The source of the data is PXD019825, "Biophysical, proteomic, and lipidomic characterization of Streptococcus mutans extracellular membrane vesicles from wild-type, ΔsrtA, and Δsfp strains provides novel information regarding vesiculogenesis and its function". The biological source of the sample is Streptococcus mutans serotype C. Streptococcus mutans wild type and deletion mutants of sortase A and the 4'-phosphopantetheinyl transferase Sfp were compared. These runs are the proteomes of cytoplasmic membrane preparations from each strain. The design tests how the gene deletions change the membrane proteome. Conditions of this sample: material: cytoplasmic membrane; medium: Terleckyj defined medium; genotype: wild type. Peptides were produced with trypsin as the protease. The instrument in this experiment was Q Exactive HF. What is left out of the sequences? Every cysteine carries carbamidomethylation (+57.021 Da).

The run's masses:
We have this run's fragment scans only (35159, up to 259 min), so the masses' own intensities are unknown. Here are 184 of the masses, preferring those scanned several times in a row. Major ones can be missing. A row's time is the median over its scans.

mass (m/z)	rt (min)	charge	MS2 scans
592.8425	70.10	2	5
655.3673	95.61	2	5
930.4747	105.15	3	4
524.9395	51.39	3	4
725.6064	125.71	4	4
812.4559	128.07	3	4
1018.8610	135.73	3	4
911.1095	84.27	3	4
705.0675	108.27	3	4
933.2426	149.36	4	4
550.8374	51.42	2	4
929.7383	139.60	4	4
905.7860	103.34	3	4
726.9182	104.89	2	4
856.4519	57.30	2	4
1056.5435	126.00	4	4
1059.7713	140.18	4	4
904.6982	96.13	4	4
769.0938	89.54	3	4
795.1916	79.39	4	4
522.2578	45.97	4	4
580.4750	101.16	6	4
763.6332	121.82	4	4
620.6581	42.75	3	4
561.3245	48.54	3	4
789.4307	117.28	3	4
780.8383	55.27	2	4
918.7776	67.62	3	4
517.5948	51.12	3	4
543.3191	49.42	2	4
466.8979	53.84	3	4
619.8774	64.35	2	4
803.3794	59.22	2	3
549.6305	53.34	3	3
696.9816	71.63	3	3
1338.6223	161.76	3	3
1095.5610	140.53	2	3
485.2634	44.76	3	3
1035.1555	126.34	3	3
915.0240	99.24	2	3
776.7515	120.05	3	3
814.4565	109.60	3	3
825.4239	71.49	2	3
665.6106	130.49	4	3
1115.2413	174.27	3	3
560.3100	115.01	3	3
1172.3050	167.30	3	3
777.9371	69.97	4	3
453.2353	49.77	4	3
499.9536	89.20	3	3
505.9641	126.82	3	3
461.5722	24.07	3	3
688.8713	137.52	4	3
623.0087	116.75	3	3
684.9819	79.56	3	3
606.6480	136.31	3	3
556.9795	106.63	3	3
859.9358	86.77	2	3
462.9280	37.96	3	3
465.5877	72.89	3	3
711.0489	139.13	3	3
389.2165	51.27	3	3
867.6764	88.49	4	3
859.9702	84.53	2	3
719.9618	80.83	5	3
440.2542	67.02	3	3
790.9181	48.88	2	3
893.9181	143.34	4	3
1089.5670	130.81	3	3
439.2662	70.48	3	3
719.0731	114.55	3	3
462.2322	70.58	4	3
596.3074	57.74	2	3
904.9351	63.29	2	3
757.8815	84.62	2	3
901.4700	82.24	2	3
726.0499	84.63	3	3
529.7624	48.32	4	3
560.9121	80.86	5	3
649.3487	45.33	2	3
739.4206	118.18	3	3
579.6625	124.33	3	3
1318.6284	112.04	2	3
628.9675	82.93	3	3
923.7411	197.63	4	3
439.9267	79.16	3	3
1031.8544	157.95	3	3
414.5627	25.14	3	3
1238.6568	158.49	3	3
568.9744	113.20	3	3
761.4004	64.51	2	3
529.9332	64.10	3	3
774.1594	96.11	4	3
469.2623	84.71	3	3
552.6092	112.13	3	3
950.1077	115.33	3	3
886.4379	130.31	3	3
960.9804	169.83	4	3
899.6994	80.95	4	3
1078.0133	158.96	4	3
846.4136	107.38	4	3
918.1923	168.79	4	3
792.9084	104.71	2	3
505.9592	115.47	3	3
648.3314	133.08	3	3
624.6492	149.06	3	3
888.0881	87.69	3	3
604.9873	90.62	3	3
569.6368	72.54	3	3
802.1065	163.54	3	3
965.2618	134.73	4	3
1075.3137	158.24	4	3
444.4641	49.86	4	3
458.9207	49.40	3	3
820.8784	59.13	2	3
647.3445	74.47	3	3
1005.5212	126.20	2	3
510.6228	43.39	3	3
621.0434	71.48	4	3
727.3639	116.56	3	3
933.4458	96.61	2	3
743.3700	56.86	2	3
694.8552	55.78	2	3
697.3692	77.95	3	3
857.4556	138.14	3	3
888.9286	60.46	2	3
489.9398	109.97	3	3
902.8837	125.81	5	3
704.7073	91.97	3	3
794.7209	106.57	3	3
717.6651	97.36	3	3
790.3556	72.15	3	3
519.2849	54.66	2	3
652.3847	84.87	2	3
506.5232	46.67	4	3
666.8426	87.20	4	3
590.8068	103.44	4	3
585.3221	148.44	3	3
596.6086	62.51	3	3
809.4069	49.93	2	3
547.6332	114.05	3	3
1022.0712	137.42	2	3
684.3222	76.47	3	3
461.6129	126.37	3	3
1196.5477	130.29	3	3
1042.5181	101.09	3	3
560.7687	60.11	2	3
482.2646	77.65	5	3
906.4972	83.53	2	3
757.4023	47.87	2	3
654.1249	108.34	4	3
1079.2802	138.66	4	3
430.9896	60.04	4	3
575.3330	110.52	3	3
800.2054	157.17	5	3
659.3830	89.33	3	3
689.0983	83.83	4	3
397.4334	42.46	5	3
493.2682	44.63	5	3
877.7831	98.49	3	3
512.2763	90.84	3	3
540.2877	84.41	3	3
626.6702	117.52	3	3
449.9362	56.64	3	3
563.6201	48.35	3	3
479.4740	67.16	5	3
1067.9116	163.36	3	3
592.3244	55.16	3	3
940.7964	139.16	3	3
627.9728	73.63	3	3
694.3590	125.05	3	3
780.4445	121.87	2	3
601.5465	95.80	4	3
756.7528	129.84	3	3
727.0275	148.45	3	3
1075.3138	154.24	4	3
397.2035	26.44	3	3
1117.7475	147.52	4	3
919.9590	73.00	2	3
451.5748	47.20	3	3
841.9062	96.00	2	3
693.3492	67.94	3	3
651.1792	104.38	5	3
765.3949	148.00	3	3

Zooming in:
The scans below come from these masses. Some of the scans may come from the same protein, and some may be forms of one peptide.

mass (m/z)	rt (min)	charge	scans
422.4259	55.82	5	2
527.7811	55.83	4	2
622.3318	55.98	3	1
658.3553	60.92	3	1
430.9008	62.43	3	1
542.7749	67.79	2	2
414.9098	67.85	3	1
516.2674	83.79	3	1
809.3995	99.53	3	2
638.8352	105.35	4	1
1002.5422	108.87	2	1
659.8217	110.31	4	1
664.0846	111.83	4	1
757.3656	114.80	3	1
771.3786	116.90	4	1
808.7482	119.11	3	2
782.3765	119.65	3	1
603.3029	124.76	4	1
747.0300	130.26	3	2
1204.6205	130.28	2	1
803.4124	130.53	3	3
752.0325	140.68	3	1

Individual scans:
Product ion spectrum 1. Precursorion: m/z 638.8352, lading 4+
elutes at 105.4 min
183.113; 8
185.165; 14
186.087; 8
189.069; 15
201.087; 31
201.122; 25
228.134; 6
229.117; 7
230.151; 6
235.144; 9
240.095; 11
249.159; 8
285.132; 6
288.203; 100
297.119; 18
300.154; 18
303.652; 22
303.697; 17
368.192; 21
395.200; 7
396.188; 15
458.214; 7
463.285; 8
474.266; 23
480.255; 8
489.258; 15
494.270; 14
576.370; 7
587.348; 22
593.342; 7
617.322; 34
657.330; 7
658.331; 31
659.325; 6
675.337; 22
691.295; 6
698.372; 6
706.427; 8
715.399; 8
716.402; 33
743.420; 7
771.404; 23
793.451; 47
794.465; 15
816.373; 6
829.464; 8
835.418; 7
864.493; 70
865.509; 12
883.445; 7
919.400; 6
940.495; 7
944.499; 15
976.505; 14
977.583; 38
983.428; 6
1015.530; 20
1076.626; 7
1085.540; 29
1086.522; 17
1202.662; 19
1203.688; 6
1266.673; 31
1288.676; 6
Assignments: 186.087 b2, 228.134 internal-AGV, 240.095 b3-17, 297.119 b4-17, 395.200 b5-18, 396.188 b5-17, 463.285 y4, 494.270 b6-18, 576.370 y5, 657.330 b7-18, 675.337 b7, 771.404 b8-17, 794.465 y7, 1266.673 y11
Candidate: QGAGVVYLDVFHPDIM[Oxidation]AFLSTKK, 90%
From: Ribonucleoside-diphosphate reductase (SMU_668c, Q8DV42)

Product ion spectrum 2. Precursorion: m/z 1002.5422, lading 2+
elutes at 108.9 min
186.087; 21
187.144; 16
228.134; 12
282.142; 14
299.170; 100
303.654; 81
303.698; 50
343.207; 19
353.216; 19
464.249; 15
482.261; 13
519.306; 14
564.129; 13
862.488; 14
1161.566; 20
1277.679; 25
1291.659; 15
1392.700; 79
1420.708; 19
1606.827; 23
Assignments: 186.087 b2, 282.142 b3-17, 299.170 b3, 482.261 b5-17, 519.306 y5, 862.488 y8, 1277.679 y12, 1392.700 y13, 1606.827 y15
Candidate: QGLVTLN[Deamidated]GQMVTELATTVK, 90%
From: Pseudouridine synthase (rluB, Q8DSR0)

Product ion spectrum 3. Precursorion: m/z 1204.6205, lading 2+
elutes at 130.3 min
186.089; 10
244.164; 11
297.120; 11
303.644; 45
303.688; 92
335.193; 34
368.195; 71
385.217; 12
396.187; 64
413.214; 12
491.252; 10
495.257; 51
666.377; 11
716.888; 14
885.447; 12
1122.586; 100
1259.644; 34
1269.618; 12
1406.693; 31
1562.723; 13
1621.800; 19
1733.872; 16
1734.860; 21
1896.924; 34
Assignments: 186.089 b2, 297.120 b4-17, 335.193 y3, 385.217 a5, 396.187 b5-17, 413.214 b5, 491.252 internal-VYLD, 495.257 b6-17, 666.377 y6, 885.447 b9-18, 1122.586 y10, 1259.644 y11, 1269.618 b12-17, 1406.693 y12, 1733.872 y15, 1896.924 y16
Candidate: QGAGVVYLDVFHPDIMAFLSTK, 90%
From: Ribonucleoside-diphosphate reductase (SMU_668c, Q8DV42)

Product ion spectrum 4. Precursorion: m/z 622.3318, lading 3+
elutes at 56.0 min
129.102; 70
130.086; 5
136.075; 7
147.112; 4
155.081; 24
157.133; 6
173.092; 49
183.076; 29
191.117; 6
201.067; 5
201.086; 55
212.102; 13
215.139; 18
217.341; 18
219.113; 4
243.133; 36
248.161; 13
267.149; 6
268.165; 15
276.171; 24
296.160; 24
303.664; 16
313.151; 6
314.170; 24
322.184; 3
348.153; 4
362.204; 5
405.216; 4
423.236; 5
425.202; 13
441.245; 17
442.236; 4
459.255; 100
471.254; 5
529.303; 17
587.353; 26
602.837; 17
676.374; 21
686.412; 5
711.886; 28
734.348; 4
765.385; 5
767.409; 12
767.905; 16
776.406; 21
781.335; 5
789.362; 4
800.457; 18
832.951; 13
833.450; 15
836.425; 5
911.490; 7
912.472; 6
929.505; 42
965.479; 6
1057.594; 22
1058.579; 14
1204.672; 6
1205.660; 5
Assignments: 129.102 y1-18, 130.086 y1-17, 147.112 y1, 173.092 a2, 183.076 b2-18, 191.117 internal-AF-28, 201.086 b2, 212.102 internal-PN, 215.139 internal-LE-28, 219.113 internal-AF, 243.133 internal-LE, 248.161 y2, 276.171 internal-FK, 296.160 b3-18, 313.151 internal-PNT, 314.170 b3, 348.153 internal-EAF, 362.204 y3, 423.236 internal-FFK, 425.202 b4-18, 441.245 y4-18, 442.236 y4-17, 459.255 y4, 471.254 internal-KENV, 529.303 y9^2, 587.353 y5, 602.837 y10^2, 676.374 y11^2, 686.412 y6, 711.886 y12^2, 767.409 y13-18^2, 767.905 y13-17^2, 776.406 y13^2, 800.457 y7, 832.951 y14^2, 833.450 y14^2+i, 911.490 y8-18, 912.472 y8-17, 929.505 y8, 1057.594 y9, 1204.672 y10
Candidate: EALEAFFKENVKPNTK, 99%
From: Ribonucleoside-diphosphate reductase (SMU_668c, Q8DV42)

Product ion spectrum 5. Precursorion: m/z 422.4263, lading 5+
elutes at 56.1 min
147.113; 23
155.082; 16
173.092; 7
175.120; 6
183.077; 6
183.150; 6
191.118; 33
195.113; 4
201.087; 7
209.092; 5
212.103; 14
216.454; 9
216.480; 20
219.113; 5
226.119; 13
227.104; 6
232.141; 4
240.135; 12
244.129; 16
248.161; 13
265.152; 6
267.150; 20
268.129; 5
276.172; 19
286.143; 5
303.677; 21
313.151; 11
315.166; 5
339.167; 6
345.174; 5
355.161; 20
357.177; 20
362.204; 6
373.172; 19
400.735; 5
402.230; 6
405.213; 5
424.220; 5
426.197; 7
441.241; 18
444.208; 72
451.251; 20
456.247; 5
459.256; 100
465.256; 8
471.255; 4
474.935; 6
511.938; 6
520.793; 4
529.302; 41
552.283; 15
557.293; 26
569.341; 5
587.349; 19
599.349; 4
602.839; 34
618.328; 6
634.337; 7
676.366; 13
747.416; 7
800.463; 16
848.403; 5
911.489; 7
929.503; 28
Compared with scan 4, the neutral mass is about 243.12 Da heavier. The peaks in common include that scan's y3, y4, y5, y7, y8, y9^2, y10^2 and y11^2. Shifted by that mass: scan 4's b2 to 444.208 (b4 here), b3 to 557.293 (b5 here).
Assignments: 147.113 y1, 173.092 y3-17^2, 183.077 internal-EA-18, 191.118 internal-AF-28, 201.087 internal-EA, 212.103 internal-PN, 219.113 internal-AF, 226.119 b2-18, 227.104 b2-17, 244.129 b2, 248.161 y2, 276.172 internal-FK, 313.151 internal-PNT, 345.174 a3, 355.161 b3-18, 362.204 y3, 373.172 b3, 400.735 y7^2, 402.230 y10^3, 405.213 internal-FKE, 426.197 b4-18, 441.241 y4-18, 444.208 b4, 451.251 y11^3, 456.247 y8-18^2, 459.256 y4, 465.256 y8^2, 471.255 internal-KENV, 474.935 y12^3, 520.793 y9-17^2, 529.302 y9^2, 552.283 internal-FFKE, 557.293 b5, 569.341 y5-18, 587.349 y5, 602.839 y10^2, 676.366 y11^2, 800.463 y7, 911.489 y8-18, 929.503 y8
Candidate: DKEALEAFFKENVKPNTK, 99%
From: Ribonucleoside-diphosphate reductase (SMU_668c, Q8DV42)

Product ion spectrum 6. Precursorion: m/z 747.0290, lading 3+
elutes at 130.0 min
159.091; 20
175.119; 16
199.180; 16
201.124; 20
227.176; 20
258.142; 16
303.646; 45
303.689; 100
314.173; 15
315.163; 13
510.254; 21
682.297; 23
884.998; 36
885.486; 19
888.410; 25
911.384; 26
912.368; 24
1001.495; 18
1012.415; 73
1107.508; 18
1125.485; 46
Assignments: 159.091 imm(W), 199.180 internal-LL-28, 201.124 a2, 227.176 internal-LL, 258.142 internal-SGL, 510.254 y4, 682.297 y6, 888.410 b8, 911.384 y8, 1001.495 b9, 1012.415 y9, 1107.508 y10-18, 1125.485 y10
Candidate: LDWDTSGLLILTNDGDFTDK, 90%
From: Pseudouridine synthase (rluB, Q8DSR0)

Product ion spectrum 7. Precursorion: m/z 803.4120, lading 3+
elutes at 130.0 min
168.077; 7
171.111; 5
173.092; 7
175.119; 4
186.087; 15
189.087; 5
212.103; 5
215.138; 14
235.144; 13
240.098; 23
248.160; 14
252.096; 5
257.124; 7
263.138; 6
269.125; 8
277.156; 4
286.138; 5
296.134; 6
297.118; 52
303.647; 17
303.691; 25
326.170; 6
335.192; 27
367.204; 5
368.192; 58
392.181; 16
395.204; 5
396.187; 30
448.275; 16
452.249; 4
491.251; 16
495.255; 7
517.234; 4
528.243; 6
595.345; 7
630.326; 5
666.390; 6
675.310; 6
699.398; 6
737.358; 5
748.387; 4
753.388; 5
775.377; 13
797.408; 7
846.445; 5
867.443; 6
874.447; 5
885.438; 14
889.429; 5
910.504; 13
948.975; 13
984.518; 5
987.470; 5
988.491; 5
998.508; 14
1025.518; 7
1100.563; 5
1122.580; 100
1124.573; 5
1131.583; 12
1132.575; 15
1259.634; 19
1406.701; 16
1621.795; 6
The same neutral mass as scan 3, in a different charge state and at about the same time. Shared peaks include that scan's b2, y3, y6, y10, y11 and y12.
Assignments: 168.077 b2-18, 186.087 b2, 189.087 internal-ST, 235.144 internal-VY-28, 240.098 b3-17, 248.160 y2, 257.124 b3, 263.138 internal-VY, 277.156 internal-YL, 296.134 b4-18, 297.118 b4-17, 326.170 internal-PDI, 335.192 y3, 392.181 internal-YLD, 395.204 b5-18, 396.187 b5-17, 448.275 y4, 491.251 internal-VYLD, 495.255 b6-17, 528.243 internal-PDIMA, 595.345 y5, 630.326 y11^2, 666.390 y6, 675.310 internal-PDIMAF, 753.388 y13^2, 797.408 y7, 867.443 y15^2, 885.438 b9-18, 910.504 y8, 948.975 y16^2, 984.518 b10-18, 998.508 y17^2, 1025.518 y9, 1122.580 y10, 1131.583 b21^2, 1132.575 b11-17, 1259.634 y11, 1406.701 y12
Candidate: QGAGVVYLDVFHPDIMAFLSTK, 99%
From: Ribonucleoside-diphosphate reductase (SMU_668c, Q8DV42)

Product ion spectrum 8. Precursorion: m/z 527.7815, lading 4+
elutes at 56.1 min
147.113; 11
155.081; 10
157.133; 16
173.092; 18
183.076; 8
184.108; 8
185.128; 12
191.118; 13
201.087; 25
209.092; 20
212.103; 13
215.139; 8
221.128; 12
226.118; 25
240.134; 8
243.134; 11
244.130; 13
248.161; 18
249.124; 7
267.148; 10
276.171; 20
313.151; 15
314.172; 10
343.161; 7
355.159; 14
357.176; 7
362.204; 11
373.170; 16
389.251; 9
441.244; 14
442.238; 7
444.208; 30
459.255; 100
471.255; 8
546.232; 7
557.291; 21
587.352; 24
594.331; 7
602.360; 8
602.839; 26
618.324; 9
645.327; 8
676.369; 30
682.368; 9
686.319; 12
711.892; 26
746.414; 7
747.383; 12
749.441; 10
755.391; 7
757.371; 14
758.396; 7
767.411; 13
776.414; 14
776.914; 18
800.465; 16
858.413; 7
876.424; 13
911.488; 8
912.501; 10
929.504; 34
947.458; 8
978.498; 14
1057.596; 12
Same neutral mass as scan 5, at another charge and at about the same time. Recurring here: that scan's y2, y3, y4, y5, y7, y8, y10^2 and y11^2.
Assignments: 147.113 y1, 157.133 internal-AL-28, 173.092 y3-17^2, 183.076 internal-EA-18, 184.108 internal-PN-28, 185.128 internal-AL, 201.087 internal-EA, 212.103 internal-PN, 215.139 internal-LE-28, 221.128 y4-18^2, 226.118 b2-18, 243.134 internal-LE, 244.130 b2, 248.161 y2, 276.171 internal-FK, 313.151 internal-PNT, 314.172 internal-EAL, 343.161 internal-ENV, 355.159 b3-18, 362.204 y3, 373.170 b3, 441.244 y4-18, 444.208 b4, 459.255 y4, 471.255 internal-KENV, 557.291 b5, 587.352 y5, 594.331 y10-17^2, 602.839 y10^2, 676.369 y11^2, 711.892 y12^2, 757.371 b7, 767.411 y13-18^2, 776.414 y13^2, 776.914 y13^2+i, 800.465 y7, 911.488 y8-18, 929.504 y8, 1057.596 y9
Candidate: DKEALEAFFKENVKPNTK, 99%
From: Ribonucleoside-diphosphate reductase (SMU_668c, Q8DV42)

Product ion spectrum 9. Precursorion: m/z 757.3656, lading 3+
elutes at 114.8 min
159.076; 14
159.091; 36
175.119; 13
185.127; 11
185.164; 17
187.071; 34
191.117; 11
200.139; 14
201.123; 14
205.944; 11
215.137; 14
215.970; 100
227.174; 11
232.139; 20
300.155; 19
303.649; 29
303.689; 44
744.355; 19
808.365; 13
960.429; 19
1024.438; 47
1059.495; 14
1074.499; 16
Assignments: 159.076 a2, 175.119 y1, 187.071 b2, 232.139 y2, 300.155 b3, 808.365 y7, 1024.438 y9
Candidate: GELVSCFLIQVTDDM[Oxidation]NSIGR, 90%
From: Ribonucleoside-diphosphate reductase (SMU_668c, Q8DV42)

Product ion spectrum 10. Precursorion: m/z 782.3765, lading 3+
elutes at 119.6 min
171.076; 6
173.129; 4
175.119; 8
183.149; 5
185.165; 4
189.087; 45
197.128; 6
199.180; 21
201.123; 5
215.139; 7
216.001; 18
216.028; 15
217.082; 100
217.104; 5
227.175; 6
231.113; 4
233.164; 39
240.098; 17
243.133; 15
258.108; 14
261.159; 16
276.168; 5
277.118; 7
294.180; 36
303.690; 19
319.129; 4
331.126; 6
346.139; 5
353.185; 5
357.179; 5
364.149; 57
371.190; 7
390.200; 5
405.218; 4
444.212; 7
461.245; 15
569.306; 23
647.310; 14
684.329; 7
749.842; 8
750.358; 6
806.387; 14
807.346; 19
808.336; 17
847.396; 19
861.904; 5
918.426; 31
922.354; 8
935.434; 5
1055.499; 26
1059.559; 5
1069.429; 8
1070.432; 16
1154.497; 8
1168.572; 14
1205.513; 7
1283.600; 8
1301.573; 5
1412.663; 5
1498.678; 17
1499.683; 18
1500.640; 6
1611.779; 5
Assignments: 173.129 internal-LS-28, 189.087 a2, 201.123 internal-LS, 215.139 internal-IE-28, 217.082 b2, 233.164 internal-FI-28, 240.098 internal-EQ-18, 243.133 internal-IE, 258.108 internal-EQ, 261.159 internal-FI, 276.168 y2-18, 277.118 internal-EF, 294.180 y2, 331.126 internal-SQD, 346.139 b3-18, 364.149 b3, 371.190 internal-IEQ, 390.200 internal-EFI, 405.218 y3-17, 569.306 y4, 684.329 y5, 749.842 y12^2, 806.387 y13^2, 847.396 y6, 861.904 y14-17^2, 918.426 y7, 1055.499 y8, 1168.572 y9, 1283.600 y10, 1498.678 y12, 1499.683 y12+i, 1611.779 y13
Candidate: SEFIEQLSQDLHAYDFQFK, 99%
From: Ribonucleoside-diphosphate reductase (SMU_668c, Q8DV42)

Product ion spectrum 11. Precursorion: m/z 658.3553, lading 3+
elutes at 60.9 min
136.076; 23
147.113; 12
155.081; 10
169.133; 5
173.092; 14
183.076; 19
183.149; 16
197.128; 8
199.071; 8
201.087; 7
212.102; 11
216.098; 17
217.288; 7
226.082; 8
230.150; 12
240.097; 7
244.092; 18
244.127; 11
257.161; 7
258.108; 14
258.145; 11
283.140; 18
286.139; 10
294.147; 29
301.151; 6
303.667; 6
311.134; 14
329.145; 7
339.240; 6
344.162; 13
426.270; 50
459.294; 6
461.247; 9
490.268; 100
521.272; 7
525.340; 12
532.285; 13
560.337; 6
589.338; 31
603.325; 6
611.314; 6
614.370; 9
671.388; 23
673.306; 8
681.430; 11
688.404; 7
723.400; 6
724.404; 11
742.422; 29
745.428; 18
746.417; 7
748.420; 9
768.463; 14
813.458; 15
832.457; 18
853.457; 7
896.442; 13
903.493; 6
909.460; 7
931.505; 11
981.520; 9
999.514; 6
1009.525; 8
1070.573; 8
Assignments: 147.113 y1, 169.133 internal-VP-28, 173.092 a2, 183.076 b2-18, 197.128 internal-VP, 201.087 b2, 216.098 internal-ASG, 230.150 y2-64, 240.097 b3-18, 244.127 internal-SGV, 258.108 b3, 294.147 y2, 301.151 a4, 311.134 b4-18, 329.145 b4, 339.240 internal-PIK, 344.162 internal-PVM[Oxidation], 426.270 y4-64, 490.268 y4, 521.272 b6-18, 525.340 y5-64, 589.338 y5, 614.370 internal-PIKGFA, 671.388 y6-17, 681.430 y7-64, 688.404 y6, 724.404 b8, 745.428 y7, 768.463 y8-64, 832.457 y8, 853.457 b9-18, 903.493 y9, 981.520 b11-18, 999.514 b11, 1070.573 b12
Candidate: EAGAPIKGFAGAASGVVPVM[Oxidation]K, 99%
From: Ribonucleoside-diphosphate reductase (SMU_668c, Q8DV42)

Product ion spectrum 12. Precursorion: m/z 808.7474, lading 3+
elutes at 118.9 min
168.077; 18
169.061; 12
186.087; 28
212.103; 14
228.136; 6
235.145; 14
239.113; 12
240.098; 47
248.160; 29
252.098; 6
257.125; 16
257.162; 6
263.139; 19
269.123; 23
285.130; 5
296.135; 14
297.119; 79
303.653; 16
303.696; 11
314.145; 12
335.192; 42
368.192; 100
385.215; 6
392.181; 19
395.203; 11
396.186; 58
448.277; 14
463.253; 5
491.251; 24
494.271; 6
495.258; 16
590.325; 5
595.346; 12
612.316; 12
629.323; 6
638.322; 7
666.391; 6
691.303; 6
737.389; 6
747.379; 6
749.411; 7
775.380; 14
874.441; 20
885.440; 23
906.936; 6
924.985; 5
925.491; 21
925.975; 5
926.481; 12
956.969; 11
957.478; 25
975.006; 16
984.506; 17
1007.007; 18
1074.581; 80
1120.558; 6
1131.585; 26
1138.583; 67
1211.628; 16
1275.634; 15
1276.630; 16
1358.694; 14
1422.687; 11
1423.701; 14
Relative to scan 3, the neutral mass is about 15.99 Da heavier. The peaks in common include scan 3's b2, y3 and y6. Moved by the same mass: scan 3's y10 to 1138.583, y11 to 1275.634, y12 to 1422.687.
Assignments: 168.077 b2-18, 169.061 b2-17, 186.087 b2, 228.136 internal-AGV, 235.145 internal-VY-28, 239.113 b3-18, 240.098 b3-17, 248.160 y2, 257.125 b3, 263.139 internal-VY, 296.135 b4-18, 297.119 b4-17, 314.145 b4, 335.192 y3, 392.181 internal-YLD, 395.203 b5-18, 396.186 b5-17, 448.277 y4, 491.251 internal-VYLD, 494.271 b6-18, 495.258 b6-17, 595.346 y5, 629.323 y11-18^2, 638.322 y11^2, 666.391 y6, 885.440 b9-18, 906.936 b17-17^2, 956.969 y16^2, 957.478 y16^2+i, 984.506 b10-18, 1074.581 y10-64, 1120.558 y10-18, 1131.585 b11-18, 1138.583 y10, 1275.634 y11, 1276.630 y11+i, 1422.687 y12, 1423.701 y12+i
Candidate: QGAGVVYLDVFHPDIM[Oxidation]AFLSTK, 99%
From: Ribonucleoside-diphosphate reductase (SMU_668c, Q8DV42)

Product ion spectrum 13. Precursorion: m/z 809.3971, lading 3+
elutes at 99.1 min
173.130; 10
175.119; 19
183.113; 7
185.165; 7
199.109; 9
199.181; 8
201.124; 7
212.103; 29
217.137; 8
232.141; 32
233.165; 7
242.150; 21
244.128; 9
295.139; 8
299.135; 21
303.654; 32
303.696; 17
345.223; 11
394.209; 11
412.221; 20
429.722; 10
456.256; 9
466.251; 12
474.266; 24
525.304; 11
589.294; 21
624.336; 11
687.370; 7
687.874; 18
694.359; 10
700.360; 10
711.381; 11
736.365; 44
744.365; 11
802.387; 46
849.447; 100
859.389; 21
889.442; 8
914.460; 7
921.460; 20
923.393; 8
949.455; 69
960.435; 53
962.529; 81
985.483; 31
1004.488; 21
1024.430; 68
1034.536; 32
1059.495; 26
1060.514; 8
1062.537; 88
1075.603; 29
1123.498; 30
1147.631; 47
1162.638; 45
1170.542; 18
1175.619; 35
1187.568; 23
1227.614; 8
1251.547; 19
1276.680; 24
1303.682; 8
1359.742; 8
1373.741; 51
Relative to scan 9, this peptide measures about 156.09 Da heavier. The peaks in common include that scan's y1, y2 and y9. Shifted by that mass: scan 9's b3 to 456.256 (b4 here).
Assignments: 175.119 y1, 232.141 y2, 345.223 y3, 456.256 b4, 624.336 b6-18, 744.365 y7-64, 802.387 b7, 859.389 y8-64, 921.460 a8, 923.393 y8, 949.455 b8, 960.435 y9-64, 1024.430 y9, 1062.537 b9, 1123.498 y10, 1147.631 a10, 1175.619 b10, 1187.568 y11-64, 1251.547 y11, 1303.682 b11
Candidate: RGELVSCFLIQVTDDM[Oxidation]NSIGR, 99%
From: Ribonucleoside-diphosphate reductase (SMU_668c, Q8DV42)
Probable co-eluting peptide: AATPNSLILFDELGR (2+), giving 244.128 b3, 474.266 y4, 589.294 y5, 736.365 y6, 849.447 y7, 962.529 y8, 1162.638 y10, 1276.680 y11, 1373.741 y12

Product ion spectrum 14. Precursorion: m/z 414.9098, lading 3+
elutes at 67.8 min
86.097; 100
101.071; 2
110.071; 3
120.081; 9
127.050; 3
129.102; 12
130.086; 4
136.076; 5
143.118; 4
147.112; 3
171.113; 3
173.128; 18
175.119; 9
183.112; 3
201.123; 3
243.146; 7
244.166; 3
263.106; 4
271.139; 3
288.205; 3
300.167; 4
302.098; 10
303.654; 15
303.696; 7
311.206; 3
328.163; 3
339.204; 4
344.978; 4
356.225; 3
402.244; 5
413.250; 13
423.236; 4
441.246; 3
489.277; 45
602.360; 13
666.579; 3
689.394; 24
Assignments: 86.097 imm(L/I), 143.118 a2, 171.113 b2, 173.128 internal-IS-28, 175.119 y1, 183.112 internal-IS-18, 201.123 internal-IS, 271.139 internal-GGGV, 288.205 y2, 339.204 y10^3, 402.244 y3, 413.250 a6, 423.236 b6-18, 441.246 b6, 489.277 y4, 602.360 y5, 689.394 y6
Candidate: IGGGVGISLSNLR, 99%
From: Ribonucleoside-diphosphate reductase (SMU_668c, Q8DV42)

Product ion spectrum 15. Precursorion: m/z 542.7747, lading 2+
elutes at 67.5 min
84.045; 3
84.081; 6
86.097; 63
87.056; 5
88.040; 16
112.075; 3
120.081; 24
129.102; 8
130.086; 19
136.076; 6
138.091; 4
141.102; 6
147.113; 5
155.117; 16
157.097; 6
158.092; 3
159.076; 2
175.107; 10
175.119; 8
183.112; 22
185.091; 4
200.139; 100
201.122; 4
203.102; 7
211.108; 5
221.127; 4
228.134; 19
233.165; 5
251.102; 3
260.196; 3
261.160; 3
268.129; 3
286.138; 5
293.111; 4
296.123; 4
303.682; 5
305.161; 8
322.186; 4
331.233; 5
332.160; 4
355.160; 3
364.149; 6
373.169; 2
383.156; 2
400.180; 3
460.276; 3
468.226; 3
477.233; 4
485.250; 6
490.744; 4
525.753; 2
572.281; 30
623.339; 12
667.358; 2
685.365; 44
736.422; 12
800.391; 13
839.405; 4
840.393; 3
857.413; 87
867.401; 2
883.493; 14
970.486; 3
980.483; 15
Assignments: 86.097 imm(L/I), 87.056 a1, 88.040 imm(D), 120.081 imm(F), 136.076 imm(Y), 158.092 y1-17, 175.119 y1, 183.112 internal-IS-18, 200.139 a2, 201.122 internal-IS, 211.108 b2-17, 228.134 b2, 251.102 internal-SY, 268.129 b3-17, 286.138 internal-LGD, 305.161 y2-17, 322.186 y2, 373.169 internal-GDIS, 383.156 b4-17, 400.180 b4, 468.226 y3-17, 485.250 y3, 572.281 y4, 667.358 y5-18, 685.365 y5, 800.391 y6, 839.405 y7-18, 840.393 y7-17, 857.413 y7
Candidate: NLGDISYFR, 99%
From: Ribonucleoside-diphosphate reductase (SMU_668c, Q8DV42)

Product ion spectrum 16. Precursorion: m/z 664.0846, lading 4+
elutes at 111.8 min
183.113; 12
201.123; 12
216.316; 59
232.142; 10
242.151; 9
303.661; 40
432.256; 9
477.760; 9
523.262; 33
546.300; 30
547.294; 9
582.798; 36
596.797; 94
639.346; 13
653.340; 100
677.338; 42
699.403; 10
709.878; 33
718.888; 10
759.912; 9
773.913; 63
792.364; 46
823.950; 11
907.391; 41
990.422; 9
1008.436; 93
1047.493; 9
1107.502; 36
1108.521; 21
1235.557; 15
Assignments: 183.113 internal-VT-18, 201.123 internal-VT, 232.142 y2, 242.151 internal-IQ, 432.256 y4, 523.262 b9^2, 546.300 y5, 596.797 b10^2, 653.340 b11^2, 677.338 y6, 709.878 b12^2, 773.913 b13^2, 792.364 y7, 907.391 y8, 990.422 y9-18, 1008.436 y9, 1107.502 y10, 1235.557 y11
Candidate: SRRGELVSCFLIQVTDDMNSIGR, 99%
From: Ribonucleoside-diphosphate reductase (SMU_668c, Q8DV42)

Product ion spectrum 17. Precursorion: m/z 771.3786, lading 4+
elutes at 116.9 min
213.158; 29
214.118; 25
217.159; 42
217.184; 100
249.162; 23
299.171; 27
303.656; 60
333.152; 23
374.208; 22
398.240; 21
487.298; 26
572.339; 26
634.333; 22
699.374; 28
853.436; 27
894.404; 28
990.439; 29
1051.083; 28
Assignments: 213.158 b2, 299.171 internal-NAL, 333.152 internal-FNA, 374.208 y3, 487.298 y4, 634.333 y5, 699.374 y6-64, 894.404 y7
Candidate: VLFNALYFADGNENLAHDLAMEM[Oxidation]IAQR, 40% / VLFNALYFADGNENLAHDLAM[Oxidation]EMIAQR, 20% / other, 40%
These differ only in where the modification sits.
From: Ribonucleoside-diphosphate reductase (SMU_668c, Q8DV42), if the peptide is right

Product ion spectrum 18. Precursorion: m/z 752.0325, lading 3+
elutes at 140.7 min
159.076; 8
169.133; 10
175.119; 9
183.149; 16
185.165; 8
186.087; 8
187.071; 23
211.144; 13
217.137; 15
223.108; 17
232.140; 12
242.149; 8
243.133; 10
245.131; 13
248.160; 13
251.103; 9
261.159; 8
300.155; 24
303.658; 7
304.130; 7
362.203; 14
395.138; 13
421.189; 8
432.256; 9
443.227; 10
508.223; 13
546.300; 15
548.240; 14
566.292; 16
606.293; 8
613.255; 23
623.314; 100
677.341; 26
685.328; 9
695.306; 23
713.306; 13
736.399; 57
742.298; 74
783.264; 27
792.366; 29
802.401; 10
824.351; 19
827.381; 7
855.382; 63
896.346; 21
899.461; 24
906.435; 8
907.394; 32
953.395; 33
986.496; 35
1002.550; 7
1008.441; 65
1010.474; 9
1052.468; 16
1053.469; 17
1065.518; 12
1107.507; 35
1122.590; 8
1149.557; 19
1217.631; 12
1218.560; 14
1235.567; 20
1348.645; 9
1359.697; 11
Against scan 9, this peptide measures about 16.00 Da lighter. Shared peaks include scan 9's b2, b3, y1 and y2. Shifted by that mass: that scan's y7 to 792.366, y9 to 1008.441.
Assignments: 159.076 a2, 175.119 y1, 187.071 b2, 232.140 y2, 300.155 b3, 395.138 internal-SCF, 421.189 internal-CFL, 432.256 y4, 508.223 internal-SCFL, 546.300 y5, 677.341 y6, 792.366 y7, 906.435 b8, 907.394 y8, 1008.441 y9, 1107.507 y10, 1235.567 y11, 1348.645 y12
Candidate: GELVSCFLIQVTDDMNSIGR, 99%
From: Ribonucleoside-diphosphate reductase (SMU_668c, Q8DV42)
Probable co-eluting peptide: IMLETDVVGQLVEEFSNRGD (3+), giving 245.131 b2, 548.240 y5, 695.306 y6, 802.401 b7, 824.351 y7, 953.395 y8, 1052.468 y9

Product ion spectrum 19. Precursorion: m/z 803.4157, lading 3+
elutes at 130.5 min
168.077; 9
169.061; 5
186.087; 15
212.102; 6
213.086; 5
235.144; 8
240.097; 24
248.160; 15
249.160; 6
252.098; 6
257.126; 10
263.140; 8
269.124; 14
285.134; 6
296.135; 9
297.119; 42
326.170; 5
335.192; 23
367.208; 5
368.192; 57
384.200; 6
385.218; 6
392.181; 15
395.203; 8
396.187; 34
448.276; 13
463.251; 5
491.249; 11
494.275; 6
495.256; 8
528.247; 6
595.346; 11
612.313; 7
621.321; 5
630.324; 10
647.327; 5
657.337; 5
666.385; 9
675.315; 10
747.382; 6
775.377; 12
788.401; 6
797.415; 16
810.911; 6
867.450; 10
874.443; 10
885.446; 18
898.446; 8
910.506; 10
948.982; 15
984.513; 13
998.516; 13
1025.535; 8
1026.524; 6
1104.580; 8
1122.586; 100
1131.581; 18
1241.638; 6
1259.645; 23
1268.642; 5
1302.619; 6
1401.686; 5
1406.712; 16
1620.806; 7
Same neutral mass as scan 3, in a different charge state and at about the same time. The peaks in common include that scan's b2, y3, y6, y10, y11 and y12.
Assignments: 168.077 b2-18, 169.061 b2-17, 186.087 b2, 213.086 internal-PD, 235.144 internal-VY-28, 240.097 b3-17, 248.160 y2, 257.126 b3, 263.140 internal-VY, 285.134 internal-FH, 296.135 b4-18, 297.119 b4-17, 326.170 internal-PDI, 335.192 y3, 384.200 internal-VFH, 392.181 internal-YLD, 395.203 b5-18, 396.187 b5-17, 448.276 y4, 491.249 internal-VYLD, 494.275 b6-18, 495.256 b6-17, 528.247 internal-PDIMA, 595.346 y5, 621.321 y11-18^2, 630.324 y11^2, 657.337 b7-18, 666.385 y6, 675.315 internal-PDIMAF, 797.415 y7, 810.911 y14^2, 867.450 y15^2, 885.446 b9-18, 898.446 b17-18^2, 910.506 y8, 948.982 y16^2, 984.513 b10-18, 998.516 y17^2, 1025.535 y9, 1104.580 y10-18, 1122.586 y10, 1241.638 y11-18, 1259.645 y11, 1268.642 b12-18, 1406.712 y12, 1620.806 y14
Candidate: QGAGVVYLDVFHPDIMAFLSTK, 99%
From: Ribonucleoside-diphosphate reductase (SMU_668c, Q8DV42)

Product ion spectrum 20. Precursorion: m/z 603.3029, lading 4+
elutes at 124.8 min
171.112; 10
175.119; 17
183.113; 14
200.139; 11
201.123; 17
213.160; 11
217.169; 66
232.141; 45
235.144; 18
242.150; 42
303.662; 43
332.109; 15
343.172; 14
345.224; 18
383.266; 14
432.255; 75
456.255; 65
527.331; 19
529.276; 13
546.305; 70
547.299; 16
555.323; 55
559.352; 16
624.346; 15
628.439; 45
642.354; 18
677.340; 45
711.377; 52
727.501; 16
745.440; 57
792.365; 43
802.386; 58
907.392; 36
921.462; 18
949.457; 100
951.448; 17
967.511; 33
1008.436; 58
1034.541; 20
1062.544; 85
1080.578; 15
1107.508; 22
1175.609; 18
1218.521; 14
Compared with scan 13, this peptide measures about 15.99 Da lighter. Shared peaks include that scan's b4, b7, b8, b9, b10, y1, y2 and y3. Moved by the same mass: that scan's y8 to 907.392, y9 to 1008.436, y10 to 1107.508.
Assignments: 171.112 internal-IG, 175.119 y1, 183.113 internal-VT-18, 201.123 internal-VT, 213.160 internal-LV, 232.141 y2, 242.150 internal-IQ, 332.109 internal-TDD, 343.172 b3, 345.224 y3, 432.255 y4, 456.255 b4, 527.331 a5, 529.276 y5-17, 546.305 y5, 555.323 b5, 624.346 b6-18, 642.354 b6, 677.340 y6, 792.365 y7, 802.386 b7, 907.392 y8, 921.462 a8, 949.457 b8, 1008.436 y9, 1034.541 a9, 1062.544 b9, 1107.508 y10, 1175.609 b10
Candidate: RGELVSCFLIQVTDDMNSIGR, 99%
From: Ribonucleoside-diphosphate reductase (SMU_668c, Q8DV42)

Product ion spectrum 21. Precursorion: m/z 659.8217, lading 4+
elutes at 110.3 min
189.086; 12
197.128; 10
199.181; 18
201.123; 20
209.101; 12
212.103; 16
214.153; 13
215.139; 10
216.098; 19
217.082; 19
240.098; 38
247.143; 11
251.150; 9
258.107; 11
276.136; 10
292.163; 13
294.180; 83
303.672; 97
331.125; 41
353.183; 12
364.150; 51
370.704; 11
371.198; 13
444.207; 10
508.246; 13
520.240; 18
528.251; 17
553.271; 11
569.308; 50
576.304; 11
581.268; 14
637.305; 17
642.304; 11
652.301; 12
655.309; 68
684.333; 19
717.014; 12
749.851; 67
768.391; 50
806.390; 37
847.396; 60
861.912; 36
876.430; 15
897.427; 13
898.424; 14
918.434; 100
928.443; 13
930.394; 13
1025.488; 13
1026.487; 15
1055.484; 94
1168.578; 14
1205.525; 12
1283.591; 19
Against scan 10, the neutral mass is about 291.15 Da heavier. The peaks in common include scan 10's y5, y6, y7, y8, y9, y10, y12^2 and y13^2. Moved by the same mass: scan 10's b3 to 655.309 (b5 here).
Assignments: 189.086 internal-SE-28, 201.123 internal-LS, 209.101 internal-HA, 216.098 internal-SQ, 217.082 internal-SE, 240.098 internal-EQ-18, 251.150 internal-LH, 258.107 internal-EQ, 292.163 b2, 294.180 y2, 331.125 internal-SQD, 364.150 internal-SEF, 444.207 internal-LSQD, 508.246 b4, 528.251 y8^2, 569.308 y4, 637.305 b5-18, 642.304 y10^2, 655.309 b5, 684.333 y5, 749.851 y12^2, 768.391 b6, 806.390 y13^2, 847.396 y6, 861.912 y14-17^2, 897.427 b7, 898.424 b7+i, 918.434 y7, 1025.488 b8, 1026.487 b8+i, 1055.484 y8, 1168.578 y9, 1283.591 y10
Candidate: YKSEFIEQLSQDLHAYDFQFK, 99%
From: Ribonucleoside-diphosphate reductase (SMU_668c, Q8DV42)

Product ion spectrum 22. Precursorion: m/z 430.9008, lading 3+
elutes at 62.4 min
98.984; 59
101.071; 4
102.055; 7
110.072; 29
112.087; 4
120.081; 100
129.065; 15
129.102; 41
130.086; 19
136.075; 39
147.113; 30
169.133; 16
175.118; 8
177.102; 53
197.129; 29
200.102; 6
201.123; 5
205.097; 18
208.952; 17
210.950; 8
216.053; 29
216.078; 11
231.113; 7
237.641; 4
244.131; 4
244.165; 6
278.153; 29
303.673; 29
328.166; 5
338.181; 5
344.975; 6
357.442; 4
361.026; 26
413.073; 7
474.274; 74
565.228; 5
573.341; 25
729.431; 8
Assignments: 101.071 internal-AG-28, 120.081 imm(F), 129.065 internal-AG, 129.102 y1-18, 130.086 y1-17, 147.113 y1, 169.133 internal-VP-28, 177.102 a2, 197.129 internal-VP, 200.102 internal-AGA, 205.097 b2, 237.641 y4^2, 244.131 internal-SGV, 278.153 y2, 328.166 internal-PVM, 474.274 y4, 573.341 y5, 729.431 y7
Candidate: GFAGAASGVVPVMK, 90%
From: Ribonucleoside-diphosphate reductase (SMU_668c, Q8DV42)

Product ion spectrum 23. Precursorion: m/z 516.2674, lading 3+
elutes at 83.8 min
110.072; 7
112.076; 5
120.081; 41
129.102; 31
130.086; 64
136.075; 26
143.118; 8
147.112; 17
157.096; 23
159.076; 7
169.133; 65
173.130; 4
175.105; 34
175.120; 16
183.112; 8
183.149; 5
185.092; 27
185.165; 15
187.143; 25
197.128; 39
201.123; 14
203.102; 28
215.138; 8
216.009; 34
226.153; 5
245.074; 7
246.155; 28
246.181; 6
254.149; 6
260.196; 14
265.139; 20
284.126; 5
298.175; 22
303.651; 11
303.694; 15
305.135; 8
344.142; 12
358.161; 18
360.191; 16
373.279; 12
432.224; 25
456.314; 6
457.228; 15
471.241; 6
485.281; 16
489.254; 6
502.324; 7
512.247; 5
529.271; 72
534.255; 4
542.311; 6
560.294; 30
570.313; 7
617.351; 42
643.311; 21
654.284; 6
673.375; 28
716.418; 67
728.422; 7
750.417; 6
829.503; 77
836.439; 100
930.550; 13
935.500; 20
Assignments: 120.081 imm(F), 175.120 y1, 246.155 y2, 265.139 y5^2, 432.224 y4, 512.247 y5-17, 529.271 y5, 534.255 b5, 643.311 y6
Candidate: FGTLDLSGLNPGEAR, 90%
From: Pseudouridine synthase (rluB, Q8DSR0)
Probable co-eluting peptide: TTLVDELLK (2+), giving 147.112 y1, 203.102 b2, 260.196 y2, 373.279 y3, 502.324 y4, 617.351 y5, 716.418 y6, 829.503 y7, 930.550 y8

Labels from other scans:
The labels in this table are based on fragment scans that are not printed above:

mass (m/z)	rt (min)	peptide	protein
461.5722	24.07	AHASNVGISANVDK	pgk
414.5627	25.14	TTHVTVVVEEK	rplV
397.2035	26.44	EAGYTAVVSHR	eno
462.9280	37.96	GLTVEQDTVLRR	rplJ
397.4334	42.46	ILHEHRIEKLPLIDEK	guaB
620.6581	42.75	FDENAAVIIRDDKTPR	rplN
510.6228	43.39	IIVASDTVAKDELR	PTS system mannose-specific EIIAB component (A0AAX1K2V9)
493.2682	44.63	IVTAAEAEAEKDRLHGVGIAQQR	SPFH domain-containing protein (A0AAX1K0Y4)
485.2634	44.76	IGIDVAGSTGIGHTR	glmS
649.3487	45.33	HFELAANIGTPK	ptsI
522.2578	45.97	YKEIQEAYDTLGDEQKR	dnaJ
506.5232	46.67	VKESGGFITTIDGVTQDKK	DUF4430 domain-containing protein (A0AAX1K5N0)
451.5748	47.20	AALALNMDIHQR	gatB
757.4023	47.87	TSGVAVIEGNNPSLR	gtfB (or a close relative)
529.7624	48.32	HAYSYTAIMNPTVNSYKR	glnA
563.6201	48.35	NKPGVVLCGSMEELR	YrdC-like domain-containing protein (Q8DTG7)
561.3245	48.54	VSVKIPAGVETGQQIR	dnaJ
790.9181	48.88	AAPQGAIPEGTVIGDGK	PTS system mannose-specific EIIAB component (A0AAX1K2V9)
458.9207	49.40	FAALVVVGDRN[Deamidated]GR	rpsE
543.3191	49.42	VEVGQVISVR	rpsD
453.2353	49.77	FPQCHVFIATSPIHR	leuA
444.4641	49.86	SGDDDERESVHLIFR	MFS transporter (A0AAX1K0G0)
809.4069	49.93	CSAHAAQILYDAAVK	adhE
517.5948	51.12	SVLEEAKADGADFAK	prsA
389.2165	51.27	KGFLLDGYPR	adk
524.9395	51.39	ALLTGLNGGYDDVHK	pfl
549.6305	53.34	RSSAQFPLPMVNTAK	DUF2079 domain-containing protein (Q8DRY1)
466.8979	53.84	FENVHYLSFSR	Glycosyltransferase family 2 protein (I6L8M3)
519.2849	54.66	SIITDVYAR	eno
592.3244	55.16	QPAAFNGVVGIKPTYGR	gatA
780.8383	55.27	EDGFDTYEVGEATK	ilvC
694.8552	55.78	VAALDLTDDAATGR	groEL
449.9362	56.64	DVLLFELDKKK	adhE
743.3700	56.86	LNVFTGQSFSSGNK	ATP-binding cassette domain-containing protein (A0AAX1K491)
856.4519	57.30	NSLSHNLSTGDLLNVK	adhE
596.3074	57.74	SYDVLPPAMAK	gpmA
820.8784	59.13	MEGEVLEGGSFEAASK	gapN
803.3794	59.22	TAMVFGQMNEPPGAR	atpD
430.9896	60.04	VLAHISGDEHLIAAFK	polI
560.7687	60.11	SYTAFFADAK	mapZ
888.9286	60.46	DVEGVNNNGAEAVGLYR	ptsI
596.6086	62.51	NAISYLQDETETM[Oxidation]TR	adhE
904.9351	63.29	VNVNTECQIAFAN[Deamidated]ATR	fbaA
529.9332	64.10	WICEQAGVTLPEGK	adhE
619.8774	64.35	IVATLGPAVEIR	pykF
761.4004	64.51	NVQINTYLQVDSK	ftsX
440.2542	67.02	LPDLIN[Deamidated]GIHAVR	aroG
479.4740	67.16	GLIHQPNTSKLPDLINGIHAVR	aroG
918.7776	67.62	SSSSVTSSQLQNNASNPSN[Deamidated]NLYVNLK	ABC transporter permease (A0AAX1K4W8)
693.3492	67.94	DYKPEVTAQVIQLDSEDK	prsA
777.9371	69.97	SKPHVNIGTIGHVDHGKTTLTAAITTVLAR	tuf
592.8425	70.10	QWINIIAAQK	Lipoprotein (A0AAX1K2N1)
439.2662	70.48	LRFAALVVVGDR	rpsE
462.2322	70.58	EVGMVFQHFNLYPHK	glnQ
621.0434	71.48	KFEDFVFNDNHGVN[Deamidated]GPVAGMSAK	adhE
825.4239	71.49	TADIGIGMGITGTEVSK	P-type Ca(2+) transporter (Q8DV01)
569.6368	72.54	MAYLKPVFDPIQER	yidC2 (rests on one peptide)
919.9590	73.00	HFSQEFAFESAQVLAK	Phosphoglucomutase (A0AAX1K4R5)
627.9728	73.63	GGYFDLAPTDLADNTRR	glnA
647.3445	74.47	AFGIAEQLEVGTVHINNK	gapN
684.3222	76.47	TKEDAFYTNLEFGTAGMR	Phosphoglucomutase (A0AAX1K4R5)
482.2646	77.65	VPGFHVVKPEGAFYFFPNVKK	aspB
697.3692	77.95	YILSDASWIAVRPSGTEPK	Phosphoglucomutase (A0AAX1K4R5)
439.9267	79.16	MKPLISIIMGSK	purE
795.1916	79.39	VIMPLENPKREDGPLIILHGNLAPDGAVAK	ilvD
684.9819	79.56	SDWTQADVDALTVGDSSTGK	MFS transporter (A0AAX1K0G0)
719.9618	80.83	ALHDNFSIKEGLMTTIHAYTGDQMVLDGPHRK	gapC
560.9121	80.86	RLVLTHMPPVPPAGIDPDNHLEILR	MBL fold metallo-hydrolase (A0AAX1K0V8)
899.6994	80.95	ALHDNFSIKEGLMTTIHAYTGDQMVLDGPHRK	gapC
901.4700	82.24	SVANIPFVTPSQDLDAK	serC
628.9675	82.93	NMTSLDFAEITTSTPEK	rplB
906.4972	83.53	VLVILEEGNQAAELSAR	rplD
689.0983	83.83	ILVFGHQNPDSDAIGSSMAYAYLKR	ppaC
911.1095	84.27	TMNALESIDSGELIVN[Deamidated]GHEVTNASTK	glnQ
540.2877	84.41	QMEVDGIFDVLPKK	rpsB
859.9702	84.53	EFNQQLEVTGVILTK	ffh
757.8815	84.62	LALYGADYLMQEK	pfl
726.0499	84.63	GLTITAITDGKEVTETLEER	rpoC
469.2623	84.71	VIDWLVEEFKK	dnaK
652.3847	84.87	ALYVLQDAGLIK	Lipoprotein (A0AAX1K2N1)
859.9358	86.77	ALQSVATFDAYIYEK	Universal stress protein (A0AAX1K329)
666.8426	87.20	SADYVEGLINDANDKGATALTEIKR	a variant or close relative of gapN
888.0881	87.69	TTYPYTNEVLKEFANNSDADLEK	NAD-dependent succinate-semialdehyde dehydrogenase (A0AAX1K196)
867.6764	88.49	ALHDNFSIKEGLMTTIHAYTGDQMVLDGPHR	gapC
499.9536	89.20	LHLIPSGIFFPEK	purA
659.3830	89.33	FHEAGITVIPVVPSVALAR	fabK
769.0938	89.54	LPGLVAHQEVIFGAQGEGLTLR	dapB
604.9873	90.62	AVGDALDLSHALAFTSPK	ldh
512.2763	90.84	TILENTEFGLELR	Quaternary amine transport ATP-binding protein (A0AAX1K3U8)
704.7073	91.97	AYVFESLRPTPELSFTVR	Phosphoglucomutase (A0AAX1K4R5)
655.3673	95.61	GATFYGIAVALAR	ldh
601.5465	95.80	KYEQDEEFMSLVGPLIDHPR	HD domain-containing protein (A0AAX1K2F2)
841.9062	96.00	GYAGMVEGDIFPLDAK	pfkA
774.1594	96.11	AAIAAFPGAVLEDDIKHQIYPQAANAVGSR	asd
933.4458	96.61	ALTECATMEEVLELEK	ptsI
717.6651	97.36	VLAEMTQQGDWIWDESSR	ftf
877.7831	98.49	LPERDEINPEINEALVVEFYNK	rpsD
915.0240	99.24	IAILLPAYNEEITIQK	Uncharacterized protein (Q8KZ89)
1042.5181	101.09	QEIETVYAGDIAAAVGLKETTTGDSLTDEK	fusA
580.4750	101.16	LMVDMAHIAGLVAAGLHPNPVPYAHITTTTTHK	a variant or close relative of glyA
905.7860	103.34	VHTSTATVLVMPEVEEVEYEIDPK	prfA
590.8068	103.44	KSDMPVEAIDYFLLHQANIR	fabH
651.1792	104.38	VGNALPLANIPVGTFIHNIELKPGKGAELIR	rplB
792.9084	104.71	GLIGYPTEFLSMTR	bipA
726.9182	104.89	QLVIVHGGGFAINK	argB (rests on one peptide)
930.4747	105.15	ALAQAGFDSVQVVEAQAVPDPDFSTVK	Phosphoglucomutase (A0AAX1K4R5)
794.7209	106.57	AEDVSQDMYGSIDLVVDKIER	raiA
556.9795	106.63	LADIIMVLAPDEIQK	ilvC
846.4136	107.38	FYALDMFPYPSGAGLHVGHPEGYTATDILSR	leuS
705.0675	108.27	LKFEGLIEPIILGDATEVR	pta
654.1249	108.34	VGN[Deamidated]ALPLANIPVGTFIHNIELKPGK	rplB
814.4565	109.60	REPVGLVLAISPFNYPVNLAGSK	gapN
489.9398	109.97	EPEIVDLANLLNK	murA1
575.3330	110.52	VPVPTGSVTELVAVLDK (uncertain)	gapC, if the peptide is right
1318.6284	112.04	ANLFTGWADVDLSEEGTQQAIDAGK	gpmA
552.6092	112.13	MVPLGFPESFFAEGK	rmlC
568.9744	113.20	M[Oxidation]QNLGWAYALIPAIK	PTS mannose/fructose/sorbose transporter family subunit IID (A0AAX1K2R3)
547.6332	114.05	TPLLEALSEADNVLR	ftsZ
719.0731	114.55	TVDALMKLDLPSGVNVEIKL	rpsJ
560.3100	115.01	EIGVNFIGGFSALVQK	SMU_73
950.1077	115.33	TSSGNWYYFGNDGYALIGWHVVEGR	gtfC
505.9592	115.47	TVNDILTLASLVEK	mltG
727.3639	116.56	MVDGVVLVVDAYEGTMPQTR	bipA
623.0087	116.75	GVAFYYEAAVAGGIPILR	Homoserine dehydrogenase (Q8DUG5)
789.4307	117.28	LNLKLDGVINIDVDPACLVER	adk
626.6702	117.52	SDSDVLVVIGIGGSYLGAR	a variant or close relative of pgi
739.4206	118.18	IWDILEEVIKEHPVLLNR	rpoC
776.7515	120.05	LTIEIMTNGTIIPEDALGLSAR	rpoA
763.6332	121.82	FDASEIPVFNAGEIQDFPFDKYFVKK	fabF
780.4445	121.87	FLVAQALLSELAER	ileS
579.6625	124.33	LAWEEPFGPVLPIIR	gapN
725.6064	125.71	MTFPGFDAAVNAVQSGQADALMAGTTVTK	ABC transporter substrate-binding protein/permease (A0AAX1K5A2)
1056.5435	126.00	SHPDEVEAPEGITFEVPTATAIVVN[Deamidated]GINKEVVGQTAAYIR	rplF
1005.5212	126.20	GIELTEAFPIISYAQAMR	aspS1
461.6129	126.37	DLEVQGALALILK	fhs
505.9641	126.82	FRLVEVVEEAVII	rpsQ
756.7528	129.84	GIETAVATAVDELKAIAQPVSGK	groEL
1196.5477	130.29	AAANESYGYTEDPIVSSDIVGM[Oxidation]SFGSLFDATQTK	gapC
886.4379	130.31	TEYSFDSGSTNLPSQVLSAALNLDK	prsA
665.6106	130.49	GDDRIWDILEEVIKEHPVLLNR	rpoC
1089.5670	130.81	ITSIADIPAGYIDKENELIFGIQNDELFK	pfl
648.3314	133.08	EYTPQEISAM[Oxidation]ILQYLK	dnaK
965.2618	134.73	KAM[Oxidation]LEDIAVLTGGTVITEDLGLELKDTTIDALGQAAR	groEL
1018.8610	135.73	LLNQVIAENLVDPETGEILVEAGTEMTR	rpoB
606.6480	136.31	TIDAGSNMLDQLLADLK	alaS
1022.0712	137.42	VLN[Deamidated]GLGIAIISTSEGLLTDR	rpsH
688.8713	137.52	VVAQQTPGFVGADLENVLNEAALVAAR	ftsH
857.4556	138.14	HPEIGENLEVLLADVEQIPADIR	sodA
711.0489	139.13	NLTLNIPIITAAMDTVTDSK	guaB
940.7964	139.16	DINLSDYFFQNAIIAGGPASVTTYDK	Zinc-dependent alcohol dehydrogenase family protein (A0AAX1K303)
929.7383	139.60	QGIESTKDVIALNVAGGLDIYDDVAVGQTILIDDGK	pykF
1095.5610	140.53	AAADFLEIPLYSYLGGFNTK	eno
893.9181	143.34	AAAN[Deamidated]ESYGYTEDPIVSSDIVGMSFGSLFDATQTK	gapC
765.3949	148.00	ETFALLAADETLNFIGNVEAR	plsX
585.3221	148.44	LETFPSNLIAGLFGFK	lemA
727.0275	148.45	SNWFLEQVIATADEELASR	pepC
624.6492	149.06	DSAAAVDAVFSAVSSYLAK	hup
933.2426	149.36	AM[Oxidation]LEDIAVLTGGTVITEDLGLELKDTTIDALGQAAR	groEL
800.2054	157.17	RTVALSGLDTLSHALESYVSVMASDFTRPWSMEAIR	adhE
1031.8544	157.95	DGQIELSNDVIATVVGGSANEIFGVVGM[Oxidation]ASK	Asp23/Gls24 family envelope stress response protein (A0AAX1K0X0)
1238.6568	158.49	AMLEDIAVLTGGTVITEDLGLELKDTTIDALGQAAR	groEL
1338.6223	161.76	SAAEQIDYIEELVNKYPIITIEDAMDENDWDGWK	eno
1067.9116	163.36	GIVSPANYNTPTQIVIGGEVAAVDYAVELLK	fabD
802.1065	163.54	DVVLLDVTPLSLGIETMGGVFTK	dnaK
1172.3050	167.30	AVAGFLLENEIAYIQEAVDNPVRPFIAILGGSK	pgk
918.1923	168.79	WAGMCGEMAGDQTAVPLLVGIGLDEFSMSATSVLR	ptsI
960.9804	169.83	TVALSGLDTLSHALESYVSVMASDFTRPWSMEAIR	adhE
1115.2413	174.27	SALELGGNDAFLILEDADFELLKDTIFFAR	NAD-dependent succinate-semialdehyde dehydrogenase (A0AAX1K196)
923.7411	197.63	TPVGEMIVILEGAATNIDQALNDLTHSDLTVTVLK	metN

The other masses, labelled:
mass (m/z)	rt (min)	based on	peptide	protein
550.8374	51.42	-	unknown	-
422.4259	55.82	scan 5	DKEALEAFFKENVKPNTK	Ribonucleoside-diphosphate reductase (Q8DV42)
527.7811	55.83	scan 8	DKEALEAFFKENVKPNTK	Ribonucleoside-diphosphate reductase (Q8DV42)
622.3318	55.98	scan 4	EALEAFFKENVKPNTK	Ribonucleoside-diphosphate reductase (Q8DV42)
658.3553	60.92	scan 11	EAGAPIKGFAGAASGVVPVM[Oxidation]K	Ribonucleoside-diphosphate reductase (Q8DV42)
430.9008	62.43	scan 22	GFAGAASGVVPVMK	Ribonucleoside-diphosphate reductase (Q8DV42)
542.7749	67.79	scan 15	NLGDISYFR	Ribonucleoside-diphosphate reductase (Q8DV42)
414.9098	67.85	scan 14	IGGGVGISLSNLR	Ribonucleoside-diphosphate reductase (Q8DV42)
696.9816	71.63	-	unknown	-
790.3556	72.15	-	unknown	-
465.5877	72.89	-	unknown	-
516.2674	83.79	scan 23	FGTLDLSGLNPGEAR	rluB
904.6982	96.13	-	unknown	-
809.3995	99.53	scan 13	RGELVSCFLIQVTDDM[Oxidation]NSIGR	Ribonucleoside-diphosphate reductase (Q8DV42)
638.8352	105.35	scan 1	QGAGVVYLDVFHPDIM[Oxidation]AFLSTKK	Ribonucleoside-diphosphate reductase (Q8DV42)
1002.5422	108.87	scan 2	QGLVTLN[Deamidated]GQMVTELATTVK	rluB
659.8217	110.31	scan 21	YKSEFIEQLSQDLHAYDFQFK	Ribonucleoside-diphosphate reductase (Q8DV42)
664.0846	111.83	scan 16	SRRGELVSCFLIQVTDDMNSIGR	Ribonucleoside-diphosphate reductase (Q8DV42)
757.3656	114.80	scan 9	GELVSCFLIQVTDDM[Oxidation]NSIGR	Ribonucleoside-diphosphate reductase (Q8DV42)
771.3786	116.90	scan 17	VLFNALYFADGNENLAHDLAMEM[Oxidation]IAQR (only a guess)	Ribonucleoside-diphosphate reductase (Q8DV42), if the peptide is right
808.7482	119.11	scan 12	QGAGVVYLDVFHPDIM[Oxidation]AFLSTK	Ribonucleoside-diphosphate reductase (Q8DV42)
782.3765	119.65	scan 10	SEFIEQLSQDLHAYDFQFK	Ribonucleoside-diphosphate reductase (Q8DV42)
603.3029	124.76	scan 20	RGELVSCFLIQVTDDMNSIGR	Ribonucleoside-diphosphate reductase (Q8DV42)
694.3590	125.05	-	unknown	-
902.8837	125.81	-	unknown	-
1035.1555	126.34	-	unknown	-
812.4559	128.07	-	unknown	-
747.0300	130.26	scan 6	LDWDTSGLLILTNDGDFTDK	rluB
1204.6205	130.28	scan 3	QGAGVVYLDVFHPDIMAFLSTK	Ribonucleoside-diphosphate reductase (Q8DV42)
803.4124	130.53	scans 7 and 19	QGAGVVYLDVFHPDIMAFLSTK	Ribonucleoside-diphosphate reductase (Q8DV42)
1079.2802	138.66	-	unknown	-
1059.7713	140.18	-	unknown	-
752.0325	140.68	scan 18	GELVSCFLIQVTDDMNSIGR	Ribonucleoside-diphosphate reductase (Q8DV42)
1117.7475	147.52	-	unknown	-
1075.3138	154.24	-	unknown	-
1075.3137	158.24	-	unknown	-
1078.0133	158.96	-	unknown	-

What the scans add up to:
- Scans 1, 3, 4, 5, 7, 8, 9, 10, 11, 12, 13, 14, 15, 16, 18, 19, 20, 21 and 22: 13 peptides of Ribonucleoside-diphosphate reductase (SMU_668c, Q8DV42). These scans cover residues 5-13, 31-48, 74-94, 164-186, 197-230 and 246-268 of its 719 residues. Scan 17 may belong here too.
- Scans 2, 6 and 23: 3 peptides of Pseudouridine synthase (rluB, Q8DSR0). These scans cover residues 24-42, 100-119 and 208-222 of its 240 residues.